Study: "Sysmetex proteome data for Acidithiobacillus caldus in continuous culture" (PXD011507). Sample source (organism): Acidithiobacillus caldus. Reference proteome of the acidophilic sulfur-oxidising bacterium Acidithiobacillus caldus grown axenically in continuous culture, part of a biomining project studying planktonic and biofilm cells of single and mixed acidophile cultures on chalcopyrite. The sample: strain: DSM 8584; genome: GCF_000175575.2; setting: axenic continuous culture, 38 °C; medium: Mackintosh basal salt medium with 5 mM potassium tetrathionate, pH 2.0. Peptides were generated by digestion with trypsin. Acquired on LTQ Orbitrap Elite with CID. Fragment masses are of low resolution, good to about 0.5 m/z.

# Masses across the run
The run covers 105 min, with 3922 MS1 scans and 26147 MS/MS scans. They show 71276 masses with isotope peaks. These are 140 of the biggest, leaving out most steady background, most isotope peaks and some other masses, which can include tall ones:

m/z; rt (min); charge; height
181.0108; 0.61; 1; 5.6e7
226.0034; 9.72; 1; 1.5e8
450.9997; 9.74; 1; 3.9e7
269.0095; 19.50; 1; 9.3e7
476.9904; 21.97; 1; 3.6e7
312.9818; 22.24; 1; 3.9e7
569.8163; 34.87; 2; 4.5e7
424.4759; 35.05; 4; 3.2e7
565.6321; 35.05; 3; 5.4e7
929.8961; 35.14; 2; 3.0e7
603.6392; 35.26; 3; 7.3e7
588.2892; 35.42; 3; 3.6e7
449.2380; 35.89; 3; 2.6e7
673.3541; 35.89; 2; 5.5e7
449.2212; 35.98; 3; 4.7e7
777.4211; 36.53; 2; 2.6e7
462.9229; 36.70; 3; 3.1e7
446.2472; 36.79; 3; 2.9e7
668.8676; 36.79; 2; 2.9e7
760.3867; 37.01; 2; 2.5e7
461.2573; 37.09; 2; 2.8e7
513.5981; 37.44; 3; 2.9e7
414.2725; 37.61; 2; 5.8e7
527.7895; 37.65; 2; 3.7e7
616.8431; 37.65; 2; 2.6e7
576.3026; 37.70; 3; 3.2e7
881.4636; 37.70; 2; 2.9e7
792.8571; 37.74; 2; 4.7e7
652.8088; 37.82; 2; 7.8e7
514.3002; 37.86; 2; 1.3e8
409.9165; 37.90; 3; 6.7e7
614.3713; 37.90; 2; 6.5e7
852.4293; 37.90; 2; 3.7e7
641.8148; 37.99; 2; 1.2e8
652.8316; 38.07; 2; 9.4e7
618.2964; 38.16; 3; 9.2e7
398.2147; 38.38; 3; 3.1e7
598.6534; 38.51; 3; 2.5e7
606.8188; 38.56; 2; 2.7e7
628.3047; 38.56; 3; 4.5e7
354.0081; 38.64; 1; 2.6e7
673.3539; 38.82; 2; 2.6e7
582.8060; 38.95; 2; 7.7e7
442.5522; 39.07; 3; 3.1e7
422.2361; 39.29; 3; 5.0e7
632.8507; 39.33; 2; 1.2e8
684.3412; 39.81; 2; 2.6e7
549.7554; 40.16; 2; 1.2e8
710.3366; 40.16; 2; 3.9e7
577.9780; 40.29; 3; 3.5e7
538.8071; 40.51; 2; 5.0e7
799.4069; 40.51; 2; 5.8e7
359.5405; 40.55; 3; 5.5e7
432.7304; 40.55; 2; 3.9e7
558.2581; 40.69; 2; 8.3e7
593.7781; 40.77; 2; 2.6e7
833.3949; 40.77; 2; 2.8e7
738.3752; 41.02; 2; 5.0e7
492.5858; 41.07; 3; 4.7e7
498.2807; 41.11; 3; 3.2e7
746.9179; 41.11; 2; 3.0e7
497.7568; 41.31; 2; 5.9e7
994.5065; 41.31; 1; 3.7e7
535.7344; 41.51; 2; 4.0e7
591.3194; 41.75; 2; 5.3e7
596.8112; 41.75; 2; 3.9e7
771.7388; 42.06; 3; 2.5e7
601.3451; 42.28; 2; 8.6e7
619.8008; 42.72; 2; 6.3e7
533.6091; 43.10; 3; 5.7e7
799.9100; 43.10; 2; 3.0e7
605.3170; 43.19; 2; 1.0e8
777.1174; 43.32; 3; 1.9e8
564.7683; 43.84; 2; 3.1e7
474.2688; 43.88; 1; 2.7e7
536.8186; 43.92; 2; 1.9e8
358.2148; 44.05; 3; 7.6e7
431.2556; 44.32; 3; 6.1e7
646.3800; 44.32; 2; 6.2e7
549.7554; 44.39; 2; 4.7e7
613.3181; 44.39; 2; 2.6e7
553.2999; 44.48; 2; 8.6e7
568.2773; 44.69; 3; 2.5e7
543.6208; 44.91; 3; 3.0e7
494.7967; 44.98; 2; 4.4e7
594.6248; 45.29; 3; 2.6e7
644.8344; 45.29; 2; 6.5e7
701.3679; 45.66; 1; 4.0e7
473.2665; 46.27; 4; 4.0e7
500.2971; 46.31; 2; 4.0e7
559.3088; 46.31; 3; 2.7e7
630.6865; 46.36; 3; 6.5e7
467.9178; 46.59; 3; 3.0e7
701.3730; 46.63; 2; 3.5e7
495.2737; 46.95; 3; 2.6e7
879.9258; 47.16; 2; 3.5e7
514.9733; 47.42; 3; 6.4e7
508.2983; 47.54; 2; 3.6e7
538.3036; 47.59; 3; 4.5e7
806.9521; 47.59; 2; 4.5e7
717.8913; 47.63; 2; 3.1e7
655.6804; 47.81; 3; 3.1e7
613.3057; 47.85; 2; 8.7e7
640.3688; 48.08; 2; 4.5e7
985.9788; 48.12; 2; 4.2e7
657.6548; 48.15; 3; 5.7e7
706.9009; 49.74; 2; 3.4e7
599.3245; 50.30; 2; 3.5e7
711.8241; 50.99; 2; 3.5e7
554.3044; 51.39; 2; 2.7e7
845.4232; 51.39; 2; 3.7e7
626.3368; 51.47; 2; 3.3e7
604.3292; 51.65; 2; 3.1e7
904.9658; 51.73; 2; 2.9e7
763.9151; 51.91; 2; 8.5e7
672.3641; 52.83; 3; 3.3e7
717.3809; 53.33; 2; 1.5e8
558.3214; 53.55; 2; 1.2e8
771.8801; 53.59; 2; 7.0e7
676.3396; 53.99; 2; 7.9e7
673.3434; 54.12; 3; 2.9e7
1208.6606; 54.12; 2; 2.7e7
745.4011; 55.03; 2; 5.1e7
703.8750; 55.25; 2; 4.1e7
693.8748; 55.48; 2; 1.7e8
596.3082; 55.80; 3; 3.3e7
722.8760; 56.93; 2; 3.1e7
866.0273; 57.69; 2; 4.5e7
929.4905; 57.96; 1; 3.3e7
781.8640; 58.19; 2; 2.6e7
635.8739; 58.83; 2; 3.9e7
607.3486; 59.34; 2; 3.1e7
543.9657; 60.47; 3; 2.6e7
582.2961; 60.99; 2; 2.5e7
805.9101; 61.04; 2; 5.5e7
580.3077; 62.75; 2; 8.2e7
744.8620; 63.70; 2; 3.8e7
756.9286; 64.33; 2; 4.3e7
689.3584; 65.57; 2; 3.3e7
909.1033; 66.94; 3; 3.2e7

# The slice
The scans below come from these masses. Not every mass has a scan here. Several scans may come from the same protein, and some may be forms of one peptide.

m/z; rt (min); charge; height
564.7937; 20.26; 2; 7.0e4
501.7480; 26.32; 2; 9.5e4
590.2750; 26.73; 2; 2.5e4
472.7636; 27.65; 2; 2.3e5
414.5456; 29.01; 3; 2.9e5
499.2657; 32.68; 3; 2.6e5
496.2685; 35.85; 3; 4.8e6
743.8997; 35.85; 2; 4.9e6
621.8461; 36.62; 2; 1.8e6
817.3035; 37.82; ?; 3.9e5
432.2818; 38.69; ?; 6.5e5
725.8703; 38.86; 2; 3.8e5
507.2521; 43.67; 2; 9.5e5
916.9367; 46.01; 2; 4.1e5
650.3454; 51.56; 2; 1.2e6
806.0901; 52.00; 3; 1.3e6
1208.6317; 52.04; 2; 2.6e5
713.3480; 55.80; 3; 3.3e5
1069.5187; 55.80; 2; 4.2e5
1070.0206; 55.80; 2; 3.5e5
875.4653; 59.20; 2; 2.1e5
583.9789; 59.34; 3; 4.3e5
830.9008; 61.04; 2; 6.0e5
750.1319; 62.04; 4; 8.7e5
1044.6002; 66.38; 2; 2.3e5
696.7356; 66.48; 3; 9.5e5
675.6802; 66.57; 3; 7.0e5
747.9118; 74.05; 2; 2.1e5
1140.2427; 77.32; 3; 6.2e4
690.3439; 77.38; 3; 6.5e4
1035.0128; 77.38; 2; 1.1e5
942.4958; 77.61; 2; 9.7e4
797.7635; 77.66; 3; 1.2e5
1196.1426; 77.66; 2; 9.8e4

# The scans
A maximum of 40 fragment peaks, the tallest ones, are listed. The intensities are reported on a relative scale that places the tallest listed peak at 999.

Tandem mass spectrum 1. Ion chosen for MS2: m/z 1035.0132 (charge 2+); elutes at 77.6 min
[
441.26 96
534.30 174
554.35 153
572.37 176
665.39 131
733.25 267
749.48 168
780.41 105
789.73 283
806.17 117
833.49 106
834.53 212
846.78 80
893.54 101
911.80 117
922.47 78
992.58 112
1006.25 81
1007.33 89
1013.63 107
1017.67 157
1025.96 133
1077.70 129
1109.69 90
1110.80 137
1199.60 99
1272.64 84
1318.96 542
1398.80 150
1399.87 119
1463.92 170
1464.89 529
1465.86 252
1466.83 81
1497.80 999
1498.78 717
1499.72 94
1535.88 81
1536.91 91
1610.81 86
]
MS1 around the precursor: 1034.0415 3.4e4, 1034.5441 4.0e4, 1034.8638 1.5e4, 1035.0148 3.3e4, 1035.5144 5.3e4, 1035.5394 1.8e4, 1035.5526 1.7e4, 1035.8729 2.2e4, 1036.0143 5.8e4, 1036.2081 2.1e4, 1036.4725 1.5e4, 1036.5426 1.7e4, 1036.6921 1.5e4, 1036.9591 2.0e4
Fragment assignments:
y4	534.30
y5	665.39
y6	780.41
y7	893.54
y10	1272.64
y13	1497.80
y13^2	749.48
y14	1610.81
y14^2	806.17
b5	572.37
b10	1013.63
b14	1535.88
b4-18	441.26
b5-18	554.35
precursor-18^2	1025.96
y13 13C	1498.78
b14 13C	1536.91
Peptide: LMTLLPGAESYLDMPDFR
Conf.: 0.90
From: Pyridoxamine 5'-phosphate oxidase (BAE27_10590, A0A1E7YUY2)

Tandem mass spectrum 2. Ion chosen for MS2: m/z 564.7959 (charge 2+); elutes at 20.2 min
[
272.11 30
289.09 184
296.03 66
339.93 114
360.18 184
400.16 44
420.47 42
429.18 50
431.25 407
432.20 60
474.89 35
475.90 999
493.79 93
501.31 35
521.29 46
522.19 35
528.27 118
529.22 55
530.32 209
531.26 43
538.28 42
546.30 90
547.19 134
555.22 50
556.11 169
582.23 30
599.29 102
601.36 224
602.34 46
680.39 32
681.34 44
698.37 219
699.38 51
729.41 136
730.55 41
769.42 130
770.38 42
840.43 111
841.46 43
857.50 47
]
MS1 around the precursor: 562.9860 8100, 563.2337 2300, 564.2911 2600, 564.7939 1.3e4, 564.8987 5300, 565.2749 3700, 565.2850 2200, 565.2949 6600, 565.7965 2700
Fragment assignments:
y3	289.09
y4	360.18
y5	431.25
y6	530.32
y7	601.36
y8	729.41
y9	857.50
y10^2	493.79
b4	400.16
b5	528.27
b6	599.29
b7	698.37
b8	769.42
b9	840.43
b6-17	582.23
b7-18	680.39
b7-17	681.34
precursor-18^2	556.11
y5 13C	432.20
b5 13C	529.22
y6 13C	531.26
y7 13C	602.34
b7 13C	699.38
y8 13C	730.55
b8 13C	770.38
b9 13C	841.46
Peptide: AAEQQAVAAGGR
Conf.: 0.99
From: Cell division protein FtsZ (ftsZ, A0A1E7YMY9)

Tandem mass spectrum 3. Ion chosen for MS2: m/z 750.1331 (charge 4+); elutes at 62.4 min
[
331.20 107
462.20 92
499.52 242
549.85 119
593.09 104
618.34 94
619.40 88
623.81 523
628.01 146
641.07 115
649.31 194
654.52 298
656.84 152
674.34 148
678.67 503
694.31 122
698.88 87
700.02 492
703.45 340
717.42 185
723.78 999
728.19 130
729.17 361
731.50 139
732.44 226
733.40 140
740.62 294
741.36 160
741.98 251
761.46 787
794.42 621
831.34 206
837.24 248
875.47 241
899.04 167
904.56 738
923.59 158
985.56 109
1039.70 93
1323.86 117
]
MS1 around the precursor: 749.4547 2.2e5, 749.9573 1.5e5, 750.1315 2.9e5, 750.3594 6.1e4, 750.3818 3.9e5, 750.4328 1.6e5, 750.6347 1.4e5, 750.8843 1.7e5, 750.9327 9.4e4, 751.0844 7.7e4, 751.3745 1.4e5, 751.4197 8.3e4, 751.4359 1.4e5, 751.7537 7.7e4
Fragment assignments: none
Peptide: none found

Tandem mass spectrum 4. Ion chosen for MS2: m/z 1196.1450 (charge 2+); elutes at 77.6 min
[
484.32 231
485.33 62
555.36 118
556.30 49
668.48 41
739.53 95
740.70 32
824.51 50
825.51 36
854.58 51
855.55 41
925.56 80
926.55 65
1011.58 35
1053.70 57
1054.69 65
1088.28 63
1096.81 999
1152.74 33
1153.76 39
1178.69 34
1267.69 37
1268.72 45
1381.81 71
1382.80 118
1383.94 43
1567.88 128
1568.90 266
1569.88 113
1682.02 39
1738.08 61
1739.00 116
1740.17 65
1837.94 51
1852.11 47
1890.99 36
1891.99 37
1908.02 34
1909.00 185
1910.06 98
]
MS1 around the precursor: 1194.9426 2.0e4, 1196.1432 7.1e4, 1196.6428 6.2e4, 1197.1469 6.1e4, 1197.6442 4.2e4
Fragment assignments:
y4	484.32
y5	555.36
y6	668.48
y7	739.53
y8	854.58
y9	925.56
y10	1053.70
y11	1152.74
y12	1267.69
y13	1381.81
y14	1567.88
y16	1738.08
b8	824.51
b18	1908.02
b18-17	1890.99
y4 13C	485.33
y5 13C	556.30
y7 13C	740.70
b18-17 13C	1891.99
Peptide: ISPQDLGIWNDVQADALAPIVR
Conf.: 0.99
From: Oxidoreductase (BAE27_15520, A0A1E7Z0X8)

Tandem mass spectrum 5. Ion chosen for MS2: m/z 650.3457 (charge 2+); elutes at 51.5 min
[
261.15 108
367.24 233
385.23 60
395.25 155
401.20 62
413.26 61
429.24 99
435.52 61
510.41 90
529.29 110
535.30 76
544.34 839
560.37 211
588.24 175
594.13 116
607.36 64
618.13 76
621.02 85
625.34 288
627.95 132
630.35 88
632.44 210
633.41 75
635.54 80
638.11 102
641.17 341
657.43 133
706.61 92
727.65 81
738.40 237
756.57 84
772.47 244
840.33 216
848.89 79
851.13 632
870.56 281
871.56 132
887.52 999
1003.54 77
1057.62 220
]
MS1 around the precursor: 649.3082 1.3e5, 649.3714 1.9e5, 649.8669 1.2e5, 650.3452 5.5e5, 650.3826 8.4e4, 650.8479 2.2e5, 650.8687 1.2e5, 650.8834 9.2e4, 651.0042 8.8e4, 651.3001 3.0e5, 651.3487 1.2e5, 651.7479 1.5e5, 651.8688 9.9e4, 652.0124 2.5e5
Fragment assignments:
y3	261.15
y6	544.34
y7	657.43
y8	772.47
y9	887.52
y11	1057.62
y11^2	529.29
b4	413.26
y5-18	429.24
b4-18	395.25
b5-18	510.41
b6-18	625.34
b7-18	738.40
a4	385.23
precursor-18^2	641.17
Peptide: EIGIDDLPSVGGK
Conf.: 0.99
From: Phosphoenolpyruvate synthase (BAE30_06390, A0A1E7YWU0)

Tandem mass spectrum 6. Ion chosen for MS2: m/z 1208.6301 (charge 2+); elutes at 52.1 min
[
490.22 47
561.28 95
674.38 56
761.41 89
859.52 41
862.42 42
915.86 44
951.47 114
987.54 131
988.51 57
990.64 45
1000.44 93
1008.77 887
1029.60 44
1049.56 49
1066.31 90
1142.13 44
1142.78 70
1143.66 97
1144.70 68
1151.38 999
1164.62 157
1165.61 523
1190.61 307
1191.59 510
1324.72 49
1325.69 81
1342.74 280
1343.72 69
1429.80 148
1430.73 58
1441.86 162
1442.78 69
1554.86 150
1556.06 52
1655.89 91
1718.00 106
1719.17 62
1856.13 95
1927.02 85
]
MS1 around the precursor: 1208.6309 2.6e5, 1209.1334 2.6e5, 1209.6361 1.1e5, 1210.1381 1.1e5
Fragment assignments:
y4	490.22
y5	561.28
y7	761.41
y9	987.54
y10	1143.66
y12	1342.74
y13	1441.86
y14	1554.86
y15	1718.00
y15^2	859.52
y18^2	1008.77
y19^2	1066.31
y21^2	1151.38
b8	862.42
b13	1429.80
b15	1655.89
b17	1856.13
b18	1927.02
y12-18	1324.72
y12-17	1325.69
y21-18^2	1142.13
y9 13C	988.51
y10 13C	1144.70
y12 13C	1343.72
b13 13C	1430.73
y13 13C	1442.78
y15 13C	1719.17
Peptide: DGLDGQLYLVQARPETVASQQK
Conf.: 0.99
From: Phosphoenolpyruvate synthase (BAE30_06390, A0A1E7YWU0)

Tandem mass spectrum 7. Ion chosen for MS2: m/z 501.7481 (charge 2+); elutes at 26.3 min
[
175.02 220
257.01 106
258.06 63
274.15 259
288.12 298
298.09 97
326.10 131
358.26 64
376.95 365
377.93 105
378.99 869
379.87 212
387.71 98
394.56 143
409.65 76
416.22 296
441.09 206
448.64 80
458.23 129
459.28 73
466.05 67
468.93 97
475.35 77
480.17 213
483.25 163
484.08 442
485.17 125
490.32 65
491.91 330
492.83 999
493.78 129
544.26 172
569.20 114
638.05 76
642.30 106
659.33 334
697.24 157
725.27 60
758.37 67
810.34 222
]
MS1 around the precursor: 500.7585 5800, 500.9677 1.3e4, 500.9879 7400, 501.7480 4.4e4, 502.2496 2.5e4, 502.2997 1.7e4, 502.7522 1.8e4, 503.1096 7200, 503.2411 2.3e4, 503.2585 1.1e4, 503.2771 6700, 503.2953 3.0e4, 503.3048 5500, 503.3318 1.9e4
Fragment assignments:
y1	175.02
y2	288.12
y3	416.22
y4	544.26
y5	659.33
y6	758.37
y5-17	642.30
b3-18	326.10
b4-18	441.09
b5-18	569.20
b6-18	697.24
b7-18	810.34
precursor-18^2	492.83
Peptide: EDVDQQLR
Conf.: 0.98
From: Ubiquinone biosynthesis accessory factor UbiK (ubiK, A0A1E7YJD4)

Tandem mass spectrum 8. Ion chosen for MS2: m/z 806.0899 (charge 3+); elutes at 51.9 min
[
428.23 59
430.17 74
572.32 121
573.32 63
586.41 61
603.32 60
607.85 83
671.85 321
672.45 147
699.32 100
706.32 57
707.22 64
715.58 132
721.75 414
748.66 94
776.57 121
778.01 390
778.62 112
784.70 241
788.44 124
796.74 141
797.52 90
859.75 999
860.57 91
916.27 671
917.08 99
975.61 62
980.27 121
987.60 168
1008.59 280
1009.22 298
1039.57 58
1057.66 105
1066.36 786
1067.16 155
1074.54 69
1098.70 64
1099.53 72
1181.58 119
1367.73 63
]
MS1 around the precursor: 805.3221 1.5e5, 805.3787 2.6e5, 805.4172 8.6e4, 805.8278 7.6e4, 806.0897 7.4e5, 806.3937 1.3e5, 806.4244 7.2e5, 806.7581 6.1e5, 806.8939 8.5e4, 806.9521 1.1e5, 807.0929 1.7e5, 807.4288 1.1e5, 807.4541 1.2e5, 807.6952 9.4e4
The same neutral mass as scan 6, at another charge and at about the same time. The peaks in common include that scan's y9, y15^2, y18^2 and y19^2.
Fragment assignments:
y9	987.60
y10^2	572.32
y11^2	607.85
y12^2	671.85
y13^2	721.75
y14^2	778.01
y15^2	859.75
y16^2	916.27
y17^2	980.27
y18^2	1008.59
y19^2	1066.36
b6	586.41
b7	699.32
b9	975.61
b10	1074.54
b13^2	715.58
b13-18^2	706.32
a5	430.17
Peptide: DGLDGQLYLVQARPETVASQQK
Conf.: 0.99
From: Phosphoenolpyruvate synthase (BAE30_06390, A0A1E7YWU0)

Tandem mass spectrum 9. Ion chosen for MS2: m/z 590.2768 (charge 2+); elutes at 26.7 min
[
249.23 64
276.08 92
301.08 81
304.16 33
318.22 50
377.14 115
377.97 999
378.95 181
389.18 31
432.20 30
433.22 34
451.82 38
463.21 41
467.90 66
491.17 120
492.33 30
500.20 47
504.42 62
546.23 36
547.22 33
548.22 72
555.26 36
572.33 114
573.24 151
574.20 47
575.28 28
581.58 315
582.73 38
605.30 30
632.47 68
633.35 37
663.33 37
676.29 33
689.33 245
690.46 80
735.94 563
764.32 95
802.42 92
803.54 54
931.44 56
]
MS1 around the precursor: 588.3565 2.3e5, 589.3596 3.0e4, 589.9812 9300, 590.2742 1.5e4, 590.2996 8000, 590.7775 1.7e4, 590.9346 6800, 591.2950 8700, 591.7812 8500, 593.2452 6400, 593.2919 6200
Fragment assignments:
y2	304.16
y3	433.22
y4	504.42
y6	632.47
y7	689.33
y8	802.42
y9	931.44
b2	249.23
b3	377.97
b4	491.17
b5	548.22
b6	605.30
b7	676.29
a4	463.21
precursor-18^2	581.58
b3 13C	378.95
b4 13C	492.33
y6 13C	633.35
y7 13C	690.46
y8 13C	803.54
Peptide: (-17.03)-QHELGGAAEER
Conf.: 0.99
From: GTPase Obg (obgE, A0A1E7YK13)

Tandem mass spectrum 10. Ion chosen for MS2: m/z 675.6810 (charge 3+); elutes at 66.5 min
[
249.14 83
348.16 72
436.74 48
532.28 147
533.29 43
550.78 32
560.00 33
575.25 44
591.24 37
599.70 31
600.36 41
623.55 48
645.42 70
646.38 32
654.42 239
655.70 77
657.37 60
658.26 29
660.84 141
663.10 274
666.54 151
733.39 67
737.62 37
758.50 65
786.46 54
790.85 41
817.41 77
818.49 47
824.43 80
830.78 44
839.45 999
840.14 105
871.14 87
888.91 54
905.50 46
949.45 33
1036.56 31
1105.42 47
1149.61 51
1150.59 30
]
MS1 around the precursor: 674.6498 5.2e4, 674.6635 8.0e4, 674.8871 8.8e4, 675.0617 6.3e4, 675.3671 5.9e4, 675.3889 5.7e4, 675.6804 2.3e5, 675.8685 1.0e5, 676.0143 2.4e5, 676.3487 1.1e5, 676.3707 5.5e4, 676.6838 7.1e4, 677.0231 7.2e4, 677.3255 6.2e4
Fragment assignments:
y4	591.24
y7^2	436.74
y9^2	550.78
y12^2	733.39
y13^2	790.85
y14^2	839.45
y15^2	888.91
b2	249.14
b3	348.16
y5-17	645.42
a5	532.28
y5-17 13C	646.38
Peptide: (-17.03)-QHVPDYSDLDIPAFLRR
Conf.: 0.90
From: Cell division protein FtsZ (ftsZ, A0A1E7YMY9)

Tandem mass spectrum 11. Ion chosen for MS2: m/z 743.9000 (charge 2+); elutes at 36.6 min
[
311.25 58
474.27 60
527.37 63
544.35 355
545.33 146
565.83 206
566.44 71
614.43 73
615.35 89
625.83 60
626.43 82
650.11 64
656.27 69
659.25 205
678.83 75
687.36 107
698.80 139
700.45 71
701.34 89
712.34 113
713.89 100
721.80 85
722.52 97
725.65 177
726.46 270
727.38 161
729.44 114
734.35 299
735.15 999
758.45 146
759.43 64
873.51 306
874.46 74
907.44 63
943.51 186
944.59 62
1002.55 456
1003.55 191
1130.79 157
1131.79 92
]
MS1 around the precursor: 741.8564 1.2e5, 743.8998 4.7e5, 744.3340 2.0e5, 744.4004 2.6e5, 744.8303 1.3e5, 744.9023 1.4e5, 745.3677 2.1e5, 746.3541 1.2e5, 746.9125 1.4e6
Fragment assignments:
y4	544.35
y6	758.45
y7	873.51
y8	1002.55
y9	1130.79
y9^2	565.83
y10^2	615.35
y12^2	687.36
b6	614.43
b7	729.44
b9	943.51
y4-17	527.37
y11-18^2	650.11
b7-17	712.34
y5 or y11^2	659.25
precursor-18^2	735.15
y4 13C	545.33
y6 13C	759.43
y7 13C	874.46
b9 13C	944.59
y8 13C	1003.55
y9 13C	1131.79
Peptide: LGSVKEDVDQQLR
Conf.: 0.99
From: Ubiquinone biosynthesis accessory factor UbiK (ubiK, A0A1E7YJD4)

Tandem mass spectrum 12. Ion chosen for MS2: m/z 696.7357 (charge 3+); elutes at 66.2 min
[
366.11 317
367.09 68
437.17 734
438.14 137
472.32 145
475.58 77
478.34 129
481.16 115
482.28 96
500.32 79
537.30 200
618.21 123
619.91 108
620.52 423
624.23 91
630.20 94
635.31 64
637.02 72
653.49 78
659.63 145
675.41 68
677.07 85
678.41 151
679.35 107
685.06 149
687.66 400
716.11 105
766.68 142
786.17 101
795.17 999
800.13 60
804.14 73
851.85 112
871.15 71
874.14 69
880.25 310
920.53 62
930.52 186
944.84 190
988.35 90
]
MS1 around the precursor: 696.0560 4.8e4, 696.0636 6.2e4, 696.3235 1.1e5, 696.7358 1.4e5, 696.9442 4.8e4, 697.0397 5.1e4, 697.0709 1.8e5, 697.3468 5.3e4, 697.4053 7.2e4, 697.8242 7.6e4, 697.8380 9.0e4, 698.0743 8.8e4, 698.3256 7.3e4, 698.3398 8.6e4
Fragment assignments:
y4	472.32
y12^2	659.63
y13^2	716.11
y14^2	766.68
y15^2	795.17
y16^2	851.85
y17^2	880.25
y18^2	944.84
y19^2	988.35
b5	500.32
y15-18^2	786.17
y17-18^2	871.15
b14-18^2	687.66
b16-18^2	800.13
y11^2 or y18-18^3	624.23
y18^3 or a7	630.20
Peptide: LSEGIGTIAAAFYPKPVVVR
Conf.: 0.99
From: Phosphoenolpyruvate synthase (BAE30_06390, A0A1E7YWU0)

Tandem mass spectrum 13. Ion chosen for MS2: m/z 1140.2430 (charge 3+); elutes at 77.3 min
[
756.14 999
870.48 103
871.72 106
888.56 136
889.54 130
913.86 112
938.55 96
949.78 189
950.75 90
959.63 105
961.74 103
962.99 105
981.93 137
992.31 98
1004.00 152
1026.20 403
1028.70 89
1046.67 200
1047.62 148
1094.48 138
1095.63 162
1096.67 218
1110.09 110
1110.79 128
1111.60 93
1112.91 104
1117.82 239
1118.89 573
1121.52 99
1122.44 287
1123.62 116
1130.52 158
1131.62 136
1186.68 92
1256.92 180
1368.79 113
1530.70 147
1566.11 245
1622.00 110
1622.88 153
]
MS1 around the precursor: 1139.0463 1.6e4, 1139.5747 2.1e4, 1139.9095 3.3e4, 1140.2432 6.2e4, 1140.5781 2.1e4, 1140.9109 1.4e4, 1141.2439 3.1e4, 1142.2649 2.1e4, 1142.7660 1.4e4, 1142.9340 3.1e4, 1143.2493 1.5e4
Fragment assignments:
y8	888.56
y9	959.63
y10	1046.67
y19^2	981.93
b12	938.55
b16	1368.79
b21^2	913.86
b35^2	1622.00
y8-18	870.48
y10-18	1028.70
y10 13C	1047.62
Peptide: VIGVGGGGGNAVNNMASAGLEGVEFISANTDAQALR isolated at M+2
Conf.: 0.50
From: Cell division protein FtsZ (ftsZ, A0A1E7YMY9), if the peptide is right

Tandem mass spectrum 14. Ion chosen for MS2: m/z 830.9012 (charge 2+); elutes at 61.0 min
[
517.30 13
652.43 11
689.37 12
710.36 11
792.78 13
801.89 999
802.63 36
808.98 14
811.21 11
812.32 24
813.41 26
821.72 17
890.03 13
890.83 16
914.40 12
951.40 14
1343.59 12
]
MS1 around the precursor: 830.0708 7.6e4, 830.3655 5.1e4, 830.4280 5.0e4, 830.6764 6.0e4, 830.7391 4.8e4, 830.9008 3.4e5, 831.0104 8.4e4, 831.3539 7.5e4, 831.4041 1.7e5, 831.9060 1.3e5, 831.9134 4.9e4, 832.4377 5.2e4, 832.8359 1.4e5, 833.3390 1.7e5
Fragment assignments: none
Peptide: unknown

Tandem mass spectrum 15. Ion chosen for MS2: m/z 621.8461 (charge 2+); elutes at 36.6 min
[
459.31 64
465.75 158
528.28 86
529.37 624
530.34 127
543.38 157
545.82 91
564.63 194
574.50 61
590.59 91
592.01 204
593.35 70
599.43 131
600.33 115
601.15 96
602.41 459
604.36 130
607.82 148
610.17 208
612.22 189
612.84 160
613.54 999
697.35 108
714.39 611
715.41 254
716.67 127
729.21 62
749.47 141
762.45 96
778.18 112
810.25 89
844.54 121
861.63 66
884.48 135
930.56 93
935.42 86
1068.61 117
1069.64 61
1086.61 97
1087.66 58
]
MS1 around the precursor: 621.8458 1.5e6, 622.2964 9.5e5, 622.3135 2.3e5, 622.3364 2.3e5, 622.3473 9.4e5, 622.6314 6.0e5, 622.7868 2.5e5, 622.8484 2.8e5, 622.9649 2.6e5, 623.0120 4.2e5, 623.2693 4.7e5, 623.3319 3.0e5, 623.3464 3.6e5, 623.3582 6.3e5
Fragment assignments:
y5	529.37
y7	715.41
y8	844.54
y10	1086.61
b4	528.28
b5	599.43
b6	714.39
b8	884.48
b10	1068.61
b6-17	697.35
precursor-18^2	612.84
y5 13C	530.34
y10 13C	1087.66
Peptide: RLEEADAVLAR
Conf.: 0.99
From: Phosphoenolpyruvate synthase (BAE30_06390, A0A1E7YWU0)

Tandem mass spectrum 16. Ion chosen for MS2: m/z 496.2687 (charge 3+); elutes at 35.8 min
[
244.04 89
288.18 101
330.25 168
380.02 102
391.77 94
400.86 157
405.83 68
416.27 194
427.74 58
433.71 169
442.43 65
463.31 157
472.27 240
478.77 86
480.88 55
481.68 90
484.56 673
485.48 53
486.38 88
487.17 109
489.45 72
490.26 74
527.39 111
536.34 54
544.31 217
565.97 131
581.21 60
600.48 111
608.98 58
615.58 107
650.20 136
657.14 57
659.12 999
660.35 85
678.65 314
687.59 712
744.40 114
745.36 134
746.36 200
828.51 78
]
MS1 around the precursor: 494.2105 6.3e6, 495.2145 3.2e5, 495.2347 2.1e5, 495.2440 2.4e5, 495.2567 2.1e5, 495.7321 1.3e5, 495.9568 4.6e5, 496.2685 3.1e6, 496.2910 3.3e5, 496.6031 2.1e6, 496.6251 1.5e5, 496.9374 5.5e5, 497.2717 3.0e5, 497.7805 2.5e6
Same neutral mass as scan 11, at another charge. The peaks in common include that scan's y4, y9^2, y10^2 and y12^2.
Fragment assignments:
y2	288.18
y3	416.27
y4	544.31
y5^2	330.25
y6^2	380.02
y9^2	565.97
y10^2	615.58
y12^2	687.59
b8	828.51
b9^2	472.27
b10^2	536.34
b11^2	600.48
b12^2	657.14
b8-18^2	405.83
b9-18^2	463.31
b10-18^2 or y4-17	527.39
y11^2 or y5	659.12
precursor-18^3	490.26
Peptide: LGSVKEDVDQQLR
Conf.: 0.99
From: Ubiquinone biosynthesis accessory factor UbiK (ubiK, A0A1E7YJD4)

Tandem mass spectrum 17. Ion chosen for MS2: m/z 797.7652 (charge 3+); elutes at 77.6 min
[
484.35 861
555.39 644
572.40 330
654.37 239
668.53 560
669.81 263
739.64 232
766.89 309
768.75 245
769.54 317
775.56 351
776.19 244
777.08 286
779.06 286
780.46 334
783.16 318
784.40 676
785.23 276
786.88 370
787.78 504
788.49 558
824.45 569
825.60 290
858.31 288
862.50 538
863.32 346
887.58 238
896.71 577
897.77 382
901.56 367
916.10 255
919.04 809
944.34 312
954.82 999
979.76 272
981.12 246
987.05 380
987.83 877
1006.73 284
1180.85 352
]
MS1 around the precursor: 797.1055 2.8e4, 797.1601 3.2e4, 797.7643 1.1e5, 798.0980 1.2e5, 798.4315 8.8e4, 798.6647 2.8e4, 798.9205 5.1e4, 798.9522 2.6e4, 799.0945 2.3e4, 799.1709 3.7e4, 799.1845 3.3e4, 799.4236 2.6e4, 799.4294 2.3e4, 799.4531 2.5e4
Same neutral mass as scan 4, in a different charge state and at about the same time. The peaks in common include that scan's b8, y4, y5, y6 and y7.
Fragment assignments:
y4	484.35
y5	555.39
y6	668.53
y7	739.64
y14^2	784.40
b6	654.37
b8	824.45
b12^2	669.81
b14^2	769.54
b16^2	862.50
b17^2	919.04
b18^2	954.82
b8 13C	825.60
Peptide: ISPQDLGIWNDVQADALAPIVR
Conf.: 0.90
From: Oxidoreductase (BAE27_15520, A0A1E7Z0X8)

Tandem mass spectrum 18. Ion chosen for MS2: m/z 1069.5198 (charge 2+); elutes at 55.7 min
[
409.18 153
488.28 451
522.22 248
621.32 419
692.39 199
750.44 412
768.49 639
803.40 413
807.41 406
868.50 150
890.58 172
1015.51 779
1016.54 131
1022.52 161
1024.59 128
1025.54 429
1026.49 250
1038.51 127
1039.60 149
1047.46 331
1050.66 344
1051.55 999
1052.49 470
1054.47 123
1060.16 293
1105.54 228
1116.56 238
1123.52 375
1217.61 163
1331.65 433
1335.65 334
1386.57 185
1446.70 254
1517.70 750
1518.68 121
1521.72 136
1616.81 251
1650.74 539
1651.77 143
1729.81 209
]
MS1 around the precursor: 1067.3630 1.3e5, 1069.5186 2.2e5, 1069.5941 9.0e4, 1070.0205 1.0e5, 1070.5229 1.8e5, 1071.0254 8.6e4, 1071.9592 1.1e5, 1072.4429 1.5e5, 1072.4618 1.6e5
Fragment assignments:
y4	488.28
y6	803.40
y8	1015.51
y9	1116.56
y10	1217.61
y11	1331.65
y12	1446.70
y13	1517.70
y14	1616.81
y15	1729.81
b4	409.18
b5	522.22
b6	621.32
b7	692.39
b8	807.41
b10	1022.52
b11	1123.52
b13	1335.65
b14	1521.72
b15	1650.74
b11-18	1105.54
y8 13C	1016.54
y13 13C	1518.68
b15 13C	1651.77
Peptide: HGDVLVADNTTPDWEPIMK
Conf.: 0.99
From: Phosphoenolpyruvate synthase (BAE30_06390, A0A1E7YWU0)

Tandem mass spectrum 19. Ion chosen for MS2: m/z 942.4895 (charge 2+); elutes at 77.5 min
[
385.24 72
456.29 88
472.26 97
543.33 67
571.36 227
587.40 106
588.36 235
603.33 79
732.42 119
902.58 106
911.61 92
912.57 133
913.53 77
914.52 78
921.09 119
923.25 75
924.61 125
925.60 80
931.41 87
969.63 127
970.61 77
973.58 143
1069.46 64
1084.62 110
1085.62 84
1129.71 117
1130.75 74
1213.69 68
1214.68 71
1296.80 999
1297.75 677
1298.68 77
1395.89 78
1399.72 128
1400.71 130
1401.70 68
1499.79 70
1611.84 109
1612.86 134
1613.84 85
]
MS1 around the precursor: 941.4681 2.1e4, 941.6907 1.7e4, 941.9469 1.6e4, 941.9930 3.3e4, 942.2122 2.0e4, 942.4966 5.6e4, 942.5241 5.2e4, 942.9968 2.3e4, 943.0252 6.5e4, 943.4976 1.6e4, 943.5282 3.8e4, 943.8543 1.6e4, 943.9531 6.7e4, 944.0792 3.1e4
Fragment assignments:
y4	456.29
y5	587.40
y8	912.57
y9	969.63
y10	1084.62
y11	1213.69
y12	1399.72
b8	914.52
b12	1296.80
y14 or b15	1611.84
y8 13C	913.53
y9 13C	970.61
y10 13C	1085.62
b12 13C	1297.75
y12 13C	1400.71
Peptide: ASLLVWEDGPDLMALPR isolated at M+1
Conf.: 0.90
From: Pyridoxamine 5'-phosphate oxidase (BAE27_10590, A0A1E7YUY2)

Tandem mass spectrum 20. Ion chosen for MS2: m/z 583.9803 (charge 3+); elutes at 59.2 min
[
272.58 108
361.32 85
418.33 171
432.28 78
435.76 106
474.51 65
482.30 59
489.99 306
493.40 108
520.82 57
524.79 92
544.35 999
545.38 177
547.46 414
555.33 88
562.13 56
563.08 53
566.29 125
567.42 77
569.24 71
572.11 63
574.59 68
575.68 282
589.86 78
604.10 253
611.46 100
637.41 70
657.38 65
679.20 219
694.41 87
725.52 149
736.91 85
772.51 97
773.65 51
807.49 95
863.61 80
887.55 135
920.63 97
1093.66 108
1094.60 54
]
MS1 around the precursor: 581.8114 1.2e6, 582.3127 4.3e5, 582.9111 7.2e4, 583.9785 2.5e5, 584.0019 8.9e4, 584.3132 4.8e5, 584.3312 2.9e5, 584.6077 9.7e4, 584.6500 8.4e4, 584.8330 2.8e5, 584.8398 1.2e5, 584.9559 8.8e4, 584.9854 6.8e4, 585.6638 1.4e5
Against scan 5, this peptide measures about 450.24 Da heavier. Shared peaks include that scan's y6, y7, y8 and y9. Moved by the same mass: scan 5's b4 to 863.61 (b7 here).
Fragment assignments:
y6	544.35
y7	657.38
y8	772.51
y9	887.55
b7	863.61
b7^2	432.28
b8^2	489.99
b9	1093.66
b9^2	547.46
b10^2	604.10
y6 13C	545.38
y8 13C	773.65
b9 13C	1094.60
Peptide: FFREIGIDDLPSVGGK
Conf.: 0.90
From: Phosphoenolpyruvate synthase (BAE30_06390, A0A1E7YWU0)

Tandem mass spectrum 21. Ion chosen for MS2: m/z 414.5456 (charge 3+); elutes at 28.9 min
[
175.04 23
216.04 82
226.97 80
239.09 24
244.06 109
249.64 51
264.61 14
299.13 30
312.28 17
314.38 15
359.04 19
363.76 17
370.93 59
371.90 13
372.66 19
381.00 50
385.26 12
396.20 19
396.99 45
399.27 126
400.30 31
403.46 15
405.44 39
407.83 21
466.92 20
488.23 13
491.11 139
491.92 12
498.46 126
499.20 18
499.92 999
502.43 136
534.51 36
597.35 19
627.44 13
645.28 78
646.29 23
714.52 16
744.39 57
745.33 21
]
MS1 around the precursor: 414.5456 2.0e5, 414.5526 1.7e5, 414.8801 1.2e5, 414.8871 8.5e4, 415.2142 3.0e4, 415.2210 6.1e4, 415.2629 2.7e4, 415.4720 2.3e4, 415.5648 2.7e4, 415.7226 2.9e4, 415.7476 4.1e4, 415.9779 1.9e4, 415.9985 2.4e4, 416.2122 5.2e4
Fragment assignments: none
Peptide: no confident match

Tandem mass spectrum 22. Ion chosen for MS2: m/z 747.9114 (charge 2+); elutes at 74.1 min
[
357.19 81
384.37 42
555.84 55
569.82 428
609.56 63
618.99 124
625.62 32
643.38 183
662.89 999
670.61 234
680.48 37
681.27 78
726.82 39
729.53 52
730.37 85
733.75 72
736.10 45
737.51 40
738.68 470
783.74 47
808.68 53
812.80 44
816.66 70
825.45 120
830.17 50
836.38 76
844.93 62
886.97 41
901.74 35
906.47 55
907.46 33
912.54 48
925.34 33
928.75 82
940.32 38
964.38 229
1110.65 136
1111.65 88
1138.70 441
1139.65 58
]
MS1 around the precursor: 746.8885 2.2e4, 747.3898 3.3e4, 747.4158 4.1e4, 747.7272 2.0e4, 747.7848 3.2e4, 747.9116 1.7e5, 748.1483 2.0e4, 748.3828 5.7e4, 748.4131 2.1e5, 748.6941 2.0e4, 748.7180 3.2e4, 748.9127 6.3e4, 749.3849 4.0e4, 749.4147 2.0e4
Fragment assignments:
y5	670.61
y7	912.54
y9	1138.70
y9^2	569.82
y10^2	662.89
b3	357.19
b7	825.45
precursor-18^2	738.68
y9 13C	1139.65
Peptide: AVWPEELPLWVR
Conf.: 0.90
From: Oxidoreductase (BAE27_15520, A0A1E7Z0X8)

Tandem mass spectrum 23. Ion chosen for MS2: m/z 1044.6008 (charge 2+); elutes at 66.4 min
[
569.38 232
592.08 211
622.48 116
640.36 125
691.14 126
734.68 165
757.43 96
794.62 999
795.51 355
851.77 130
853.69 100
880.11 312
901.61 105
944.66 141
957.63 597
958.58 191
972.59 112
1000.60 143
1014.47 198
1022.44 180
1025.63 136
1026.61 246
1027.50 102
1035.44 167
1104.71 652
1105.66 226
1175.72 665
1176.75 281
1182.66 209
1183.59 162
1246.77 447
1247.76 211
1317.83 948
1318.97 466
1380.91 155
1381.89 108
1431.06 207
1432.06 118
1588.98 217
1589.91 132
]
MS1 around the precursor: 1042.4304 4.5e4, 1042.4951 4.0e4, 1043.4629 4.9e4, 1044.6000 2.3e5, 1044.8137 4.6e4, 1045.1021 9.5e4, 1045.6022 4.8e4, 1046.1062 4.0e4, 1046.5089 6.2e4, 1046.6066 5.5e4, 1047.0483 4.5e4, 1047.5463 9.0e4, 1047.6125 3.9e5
Same neutral mass as scan 12, in a different charge state and at about the same time. Recurring here: scan 12's y16^2, y17^2 and y18^2.
Fragment assignments:
y5	569.38
y7	794.62
y8	957.63
y9	1104.71
y10	1175.72
y11	1246.77
y12	1317.83
y15	1588.98
y16^2	851.77
y17^2	880.11
y18^2	944.66
b7-18	640.36
y7 13C	795.51
y8 13C	958.58
y9 13C	1105.66
y10 13C	1176.75
y11 13C	1247.76
y12 13C	1318.97
y15 13C	1589.91
Peptide: LSEGIGTIAAAFYPKPVVVR
Conf.: 0.99
From: Phosphoenolpyruvate synthase (BAE30_06390, A0A1E7YWU0)

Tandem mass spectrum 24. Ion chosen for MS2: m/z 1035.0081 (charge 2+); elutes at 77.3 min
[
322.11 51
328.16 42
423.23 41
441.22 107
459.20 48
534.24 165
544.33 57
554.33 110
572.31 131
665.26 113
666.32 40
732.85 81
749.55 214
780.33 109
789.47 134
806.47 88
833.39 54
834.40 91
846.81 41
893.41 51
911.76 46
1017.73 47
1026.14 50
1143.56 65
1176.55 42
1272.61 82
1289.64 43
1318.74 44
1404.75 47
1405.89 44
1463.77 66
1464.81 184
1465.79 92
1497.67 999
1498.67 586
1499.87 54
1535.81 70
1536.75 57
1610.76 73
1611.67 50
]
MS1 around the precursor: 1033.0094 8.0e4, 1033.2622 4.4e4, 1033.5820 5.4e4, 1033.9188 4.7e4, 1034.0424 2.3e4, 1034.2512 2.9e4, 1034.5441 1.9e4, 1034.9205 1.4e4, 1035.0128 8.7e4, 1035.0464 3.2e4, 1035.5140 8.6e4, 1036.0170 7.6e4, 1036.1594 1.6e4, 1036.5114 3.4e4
Same precursor as scan 1 and at about the same time. Recurring here: that scan's y4, y5, y6, y7, y10, y13, y13^2 and y14.
Fragment assignments:
y2	322.11
y4	534.24
y5	665.26
y6	780.33
y7	893.41
y9	1143.56
y10	1272.61
y13	1497.67
y13^2	749.55
y14	1610.76
b4	459.20
b5	572.31
b11	1176.55
b12	1289.64
b13	1404.75
b14	1535.81
b3-18	328.16
b4-18	441.22
b5-18	554.33
a5	544.33
precursor-18^2	1026.14
y5 13C	666.32
b13 13C	1405.89
y13 13C	1498.67
b14 13C	1536.75
y14 13C	1611.67
Peptide: LMTLLPGAESYLDMPDFR
Conf.: 0.99
From: Pyridoxamine 5'-phosphate oxidase (BAE27_10590, A0A1E7YUY2)

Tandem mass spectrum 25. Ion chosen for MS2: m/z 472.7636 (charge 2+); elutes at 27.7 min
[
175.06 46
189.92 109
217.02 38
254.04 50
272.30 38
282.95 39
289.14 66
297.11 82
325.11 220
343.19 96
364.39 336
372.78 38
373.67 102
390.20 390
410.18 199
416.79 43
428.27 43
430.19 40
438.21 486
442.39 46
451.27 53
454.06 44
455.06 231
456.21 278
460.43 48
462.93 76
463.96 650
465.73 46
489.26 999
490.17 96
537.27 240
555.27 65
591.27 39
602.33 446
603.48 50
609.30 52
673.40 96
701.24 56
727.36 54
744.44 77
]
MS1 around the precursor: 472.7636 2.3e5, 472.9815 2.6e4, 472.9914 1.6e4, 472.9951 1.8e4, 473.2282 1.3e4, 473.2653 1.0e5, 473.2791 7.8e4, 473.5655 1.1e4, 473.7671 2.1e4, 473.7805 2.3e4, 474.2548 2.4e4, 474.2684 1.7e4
Fragment assignments:
y1	175.06
y2	289.14
y3	390.20
y4	489.26
y5	602.33
y6	673.40
y7	744.44
y7^2	372.78
b4	343.19
b5	456.21
b6	555.27
y7-17	727.36
b3-18	254.04
b4-18	325.11
b5-18	438.21
b6-18	537.27
a5	428.27
precursor-18^2	463.96
y4 13C	490.17
y5 13C	603.48
Peptide: EAAAIVTNR
Conf.: 0.99
From: Phosphoenolpyruvate synthase (BAE30_06390, A0A1E7YWU0)

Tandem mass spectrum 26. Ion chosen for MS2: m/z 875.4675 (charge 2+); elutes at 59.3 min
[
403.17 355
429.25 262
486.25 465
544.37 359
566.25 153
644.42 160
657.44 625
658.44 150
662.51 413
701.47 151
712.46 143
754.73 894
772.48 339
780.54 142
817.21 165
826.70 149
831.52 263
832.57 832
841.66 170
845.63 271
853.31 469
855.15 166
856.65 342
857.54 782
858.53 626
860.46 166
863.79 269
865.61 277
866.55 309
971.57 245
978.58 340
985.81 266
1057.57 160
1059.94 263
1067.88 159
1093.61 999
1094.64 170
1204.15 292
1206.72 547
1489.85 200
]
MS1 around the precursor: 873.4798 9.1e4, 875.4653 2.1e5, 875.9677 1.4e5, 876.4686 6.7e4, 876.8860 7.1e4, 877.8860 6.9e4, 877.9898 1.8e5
The same neutral mass as scan 20, at another charge and at about the same time. Shared peaks include that scan's b9, y6, y7 and y8.
Fragment assignments:
y6	544.37
y7	657.44
y8	772.48
y11	1057.57
b8	978.58
b9	1093.61
b10	1206.72
b13	1489.85
y5-18	429.25
b7-18	845.63
precursor-18^2	866.55
y7 13C	658.44
b9 13C	1094.64
Peptide: FFREIGIDDLPSVGGK
Conf.: 0.90
From: Phosphoenolpyruvate synthase (BAE30_06390, A0A1E7YWU0)

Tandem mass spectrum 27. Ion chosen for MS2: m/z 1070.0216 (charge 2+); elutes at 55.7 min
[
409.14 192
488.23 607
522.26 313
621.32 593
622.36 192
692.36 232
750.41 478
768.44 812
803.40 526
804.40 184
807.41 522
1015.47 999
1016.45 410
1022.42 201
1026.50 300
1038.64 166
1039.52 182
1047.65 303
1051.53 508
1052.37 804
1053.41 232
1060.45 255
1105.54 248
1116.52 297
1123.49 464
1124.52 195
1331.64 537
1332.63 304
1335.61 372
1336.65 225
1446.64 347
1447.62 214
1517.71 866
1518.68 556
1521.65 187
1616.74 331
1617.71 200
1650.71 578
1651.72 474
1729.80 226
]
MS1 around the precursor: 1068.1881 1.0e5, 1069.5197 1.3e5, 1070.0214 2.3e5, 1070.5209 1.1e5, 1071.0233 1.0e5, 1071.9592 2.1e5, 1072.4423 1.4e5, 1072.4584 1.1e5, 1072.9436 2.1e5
Fragment assignments:
y4	488.23
y6	803.40
y8	1015.47
y9	1116.52
y11	1331.64
y12	1446.64
y13	1517.71
y14	1616.74
y15	1729.80
b4	409.14
b5	522.26
b6	621.32
b7	692.36
b8	807.41
b10	1022.42
b11	1123.49
b13	1335.61
b14	1521.65
b15	1650.71
b11-18	1105.54
precursor-18^2	1060.45
b6 13C	622.36
y6 13C	804.40
y8 13C	1016.45
b11 13C	1124.52
y11 13C	1332.63
b13 13C	1336.65
y12 13C	1447.62
y13 13C	1518.68
y14 13C	1617.71
b15 13C	1651.72
Peptide: HGDVLVADNTTPDWEPIMK isolated at M+1
Conf.: 0.99
From: Phosphoenolpyruvate synthase (BAE30_06390, A0A1E7YWU0)

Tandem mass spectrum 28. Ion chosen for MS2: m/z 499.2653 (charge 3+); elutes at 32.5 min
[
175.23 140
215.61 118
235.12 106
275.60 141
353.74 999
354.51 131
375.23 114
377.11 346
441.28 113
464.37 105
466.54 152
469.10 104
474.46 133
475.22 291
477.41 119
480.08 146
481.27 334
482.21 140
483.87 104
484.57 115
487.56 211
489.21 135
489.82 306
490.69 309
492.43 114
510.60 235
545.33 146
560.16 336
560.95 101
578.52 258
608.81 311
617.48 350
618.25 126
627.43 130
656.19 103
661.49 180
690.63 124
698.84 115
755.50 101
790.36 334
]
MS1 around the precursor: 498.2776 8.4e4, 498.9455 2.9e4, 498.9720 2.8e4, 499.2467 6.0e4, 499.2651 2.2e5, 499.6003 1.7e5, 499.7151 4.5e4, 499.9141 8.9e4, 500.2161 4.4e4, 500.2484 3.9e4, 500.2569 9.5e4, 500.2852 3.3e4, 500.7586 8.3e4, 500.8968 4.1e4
Fragment assignments:
y1	175.23
y3^2	215.61
y5^2	353.74
y7^2	475.22
y10^2	617.48
y11^2	698.84
b7	790.36
b8^2	469.10
b11^2	661.49
a2	235.12
Peptide: VYAGRQDFEVRR
Conf.: 0.90
From: Phosphoenolpyruvate synthase (BAE30_06390, A0A1E7YWU0)

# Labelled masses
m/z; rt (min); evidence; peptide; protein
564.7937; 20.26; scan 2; AAEQQAVAAGGR; ftsZ
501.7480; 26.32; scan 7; EDVDQQLR; ubiK
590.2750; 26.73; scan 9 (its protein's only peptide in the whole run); (-17.03)-QHELGGAAEER; obgE (rests on one peptide)
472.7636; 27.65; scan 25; EAAAIVTNR; Phosphoenolpyruvate synthase (A0A1E7YWU0)
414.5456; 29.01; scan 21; unknown; -
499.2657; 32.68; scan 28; VYAGRQDFEVRR; Phosphoenolpyruvate synthase (A0A1E7YWU0)
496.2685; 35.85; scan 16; LGSVKEDVDQQLR; ubiK
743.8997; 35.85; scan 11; LGSVKEDVDQQLR; ubiK
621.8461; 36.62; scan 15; RLEEADAVLAR; Phosphoenolpyruvate synthase (A0A1E7YWU0)
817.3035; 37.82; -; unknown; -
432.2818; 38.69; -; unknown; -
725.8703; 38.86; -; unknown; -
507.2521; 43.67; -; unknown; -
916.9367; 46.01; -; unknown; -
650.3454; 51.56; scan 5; EIGIDDLPSVGGK; Phosphoenolpyruvate synthase (A0A1E7YWU0)
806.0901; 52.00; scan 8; DGLDGQLYLVQARPETVASQQK; Phosphoenolpyruvate synthase (A0A1E7YWU0)
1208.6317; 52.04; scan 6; DGLDGQLYLVQARPETVASQQK; Phosphoenolpyruvate synthase (A0A1E7YWU0)
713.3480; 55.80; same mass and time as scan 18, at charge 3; HGDVLVADNTTPDWEPIMK; Phosphoenolpyruvate synthase (A0A1E7YWU0)
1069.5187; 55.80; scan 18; HGDVLVADNTTPDWEPIMK; Phosphoenolpyruvate synthase (A0A1E7YWU0)
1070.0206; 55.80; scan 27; HGDVLVADNTTPDWEPIMK isolated at M+1; Phosphoenolpyruvate synthase (A0A1E7YWU0)
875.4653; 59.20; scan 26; FFREIGIDDLPSVGGK; Phosphoenolpyruvate synthase (A0A1E7YWU0)
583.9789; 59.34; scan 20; FFREIGIDDLPSVGGK; Phosphoenolpyruvate synthase (A0A1E7YWU0)
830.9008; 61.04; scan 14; unknown; -
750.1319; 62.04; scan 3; unknown; -
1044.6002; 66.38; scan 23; LSEGIGTIAAAFYPKPVVVR; Phosphoenolpyruvate synthase (A0A1E7YWU0)
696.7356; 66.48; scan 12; LSEGIGTIAAAFYPKPVVVR; Phosphoenolpyruvate synthase (A0A1E7YWU0)
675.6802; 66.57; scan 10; (-17.03)-QHVPDYSDLDIPAFLRR; ftsZ
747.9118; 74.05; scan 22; AVWPEELPLWVR; Oxidoreductase (A0A1E7Z0X8)
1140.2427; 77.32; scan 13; VIGVGGGGGNAVNNMASAGLEGVEFISANTDAQALR isolated at M+2 (only a guess); ftsZ, if the peptide is right
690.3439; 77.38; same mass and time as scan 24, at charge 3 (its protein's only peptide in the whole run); LMTLLPGAESYLDMPDFR; Pyridoxamine 5'-phosphate oxidase (A0A1E7YUY2) (rests on one peptide)
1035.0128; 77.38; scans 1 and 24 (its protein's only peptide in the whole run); LMTLLPGAESYLDMPDFR; Pyridoxamine 5'-phosphate oxidase (A0A1E7YUY2) (rests on one peptide)
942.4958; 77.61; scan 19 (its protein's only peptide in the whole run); ASLLVWEDGPDLMALPR isolated at M+1; Pyridoxamine 5'-phosphate oxidase (A0A1E7YUY2) (rests on one peptide)
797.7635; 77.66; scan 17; ISPQDLGIWNDVQADALAPIVR; Oxidoreductase (A0A1E7Z0X8)
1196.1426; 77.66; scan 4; ISPQDLGIWNDVQADALAPIVR; Oxidoreductase (A0A1E7Z0X8)

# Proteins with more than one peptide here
- Scans 1, 19 and 24: 2 peptides of Pyridoxamine 5'-phosphate oxidase (BAE27_10590, A0A1E7YUY2). These scans cover residues 65-81 and 101-118 of its 237 residues.
- Scans 2 and 10: 2 peptides of Cell division protein FtsZ (ftsZ, A0A1E7YMY9). These scans cover residues 355-383 of its 386 residues. Scan 13 may belong here too.
- Scans 4, 17 and 22: 2 peptides of Oxidoreductase (BAE27_15520, A0A1E7Z0X8). These scans cover residues 67-88 and 220-231 of its 358 residues.
- Scans 5, 6, 8, 12, 15, 18, 20, 23, 25, 26, 27 and 28: 8 peptides of Phosphoenolpyruvate synthase (BAE30_06390, A0A1E7YWU0). These scans cover residues 8-23, 326-347, 393-420, 467-478, 565-584 and 656-666 of its 809 residues.
- Scans 7, 11 and 16: 2 peptides of Ubiquinone biosynthesis accessory factor UbiK (ubiK, A0A1E7YJD4). These scans cover residues 20-32 of its 91 residues.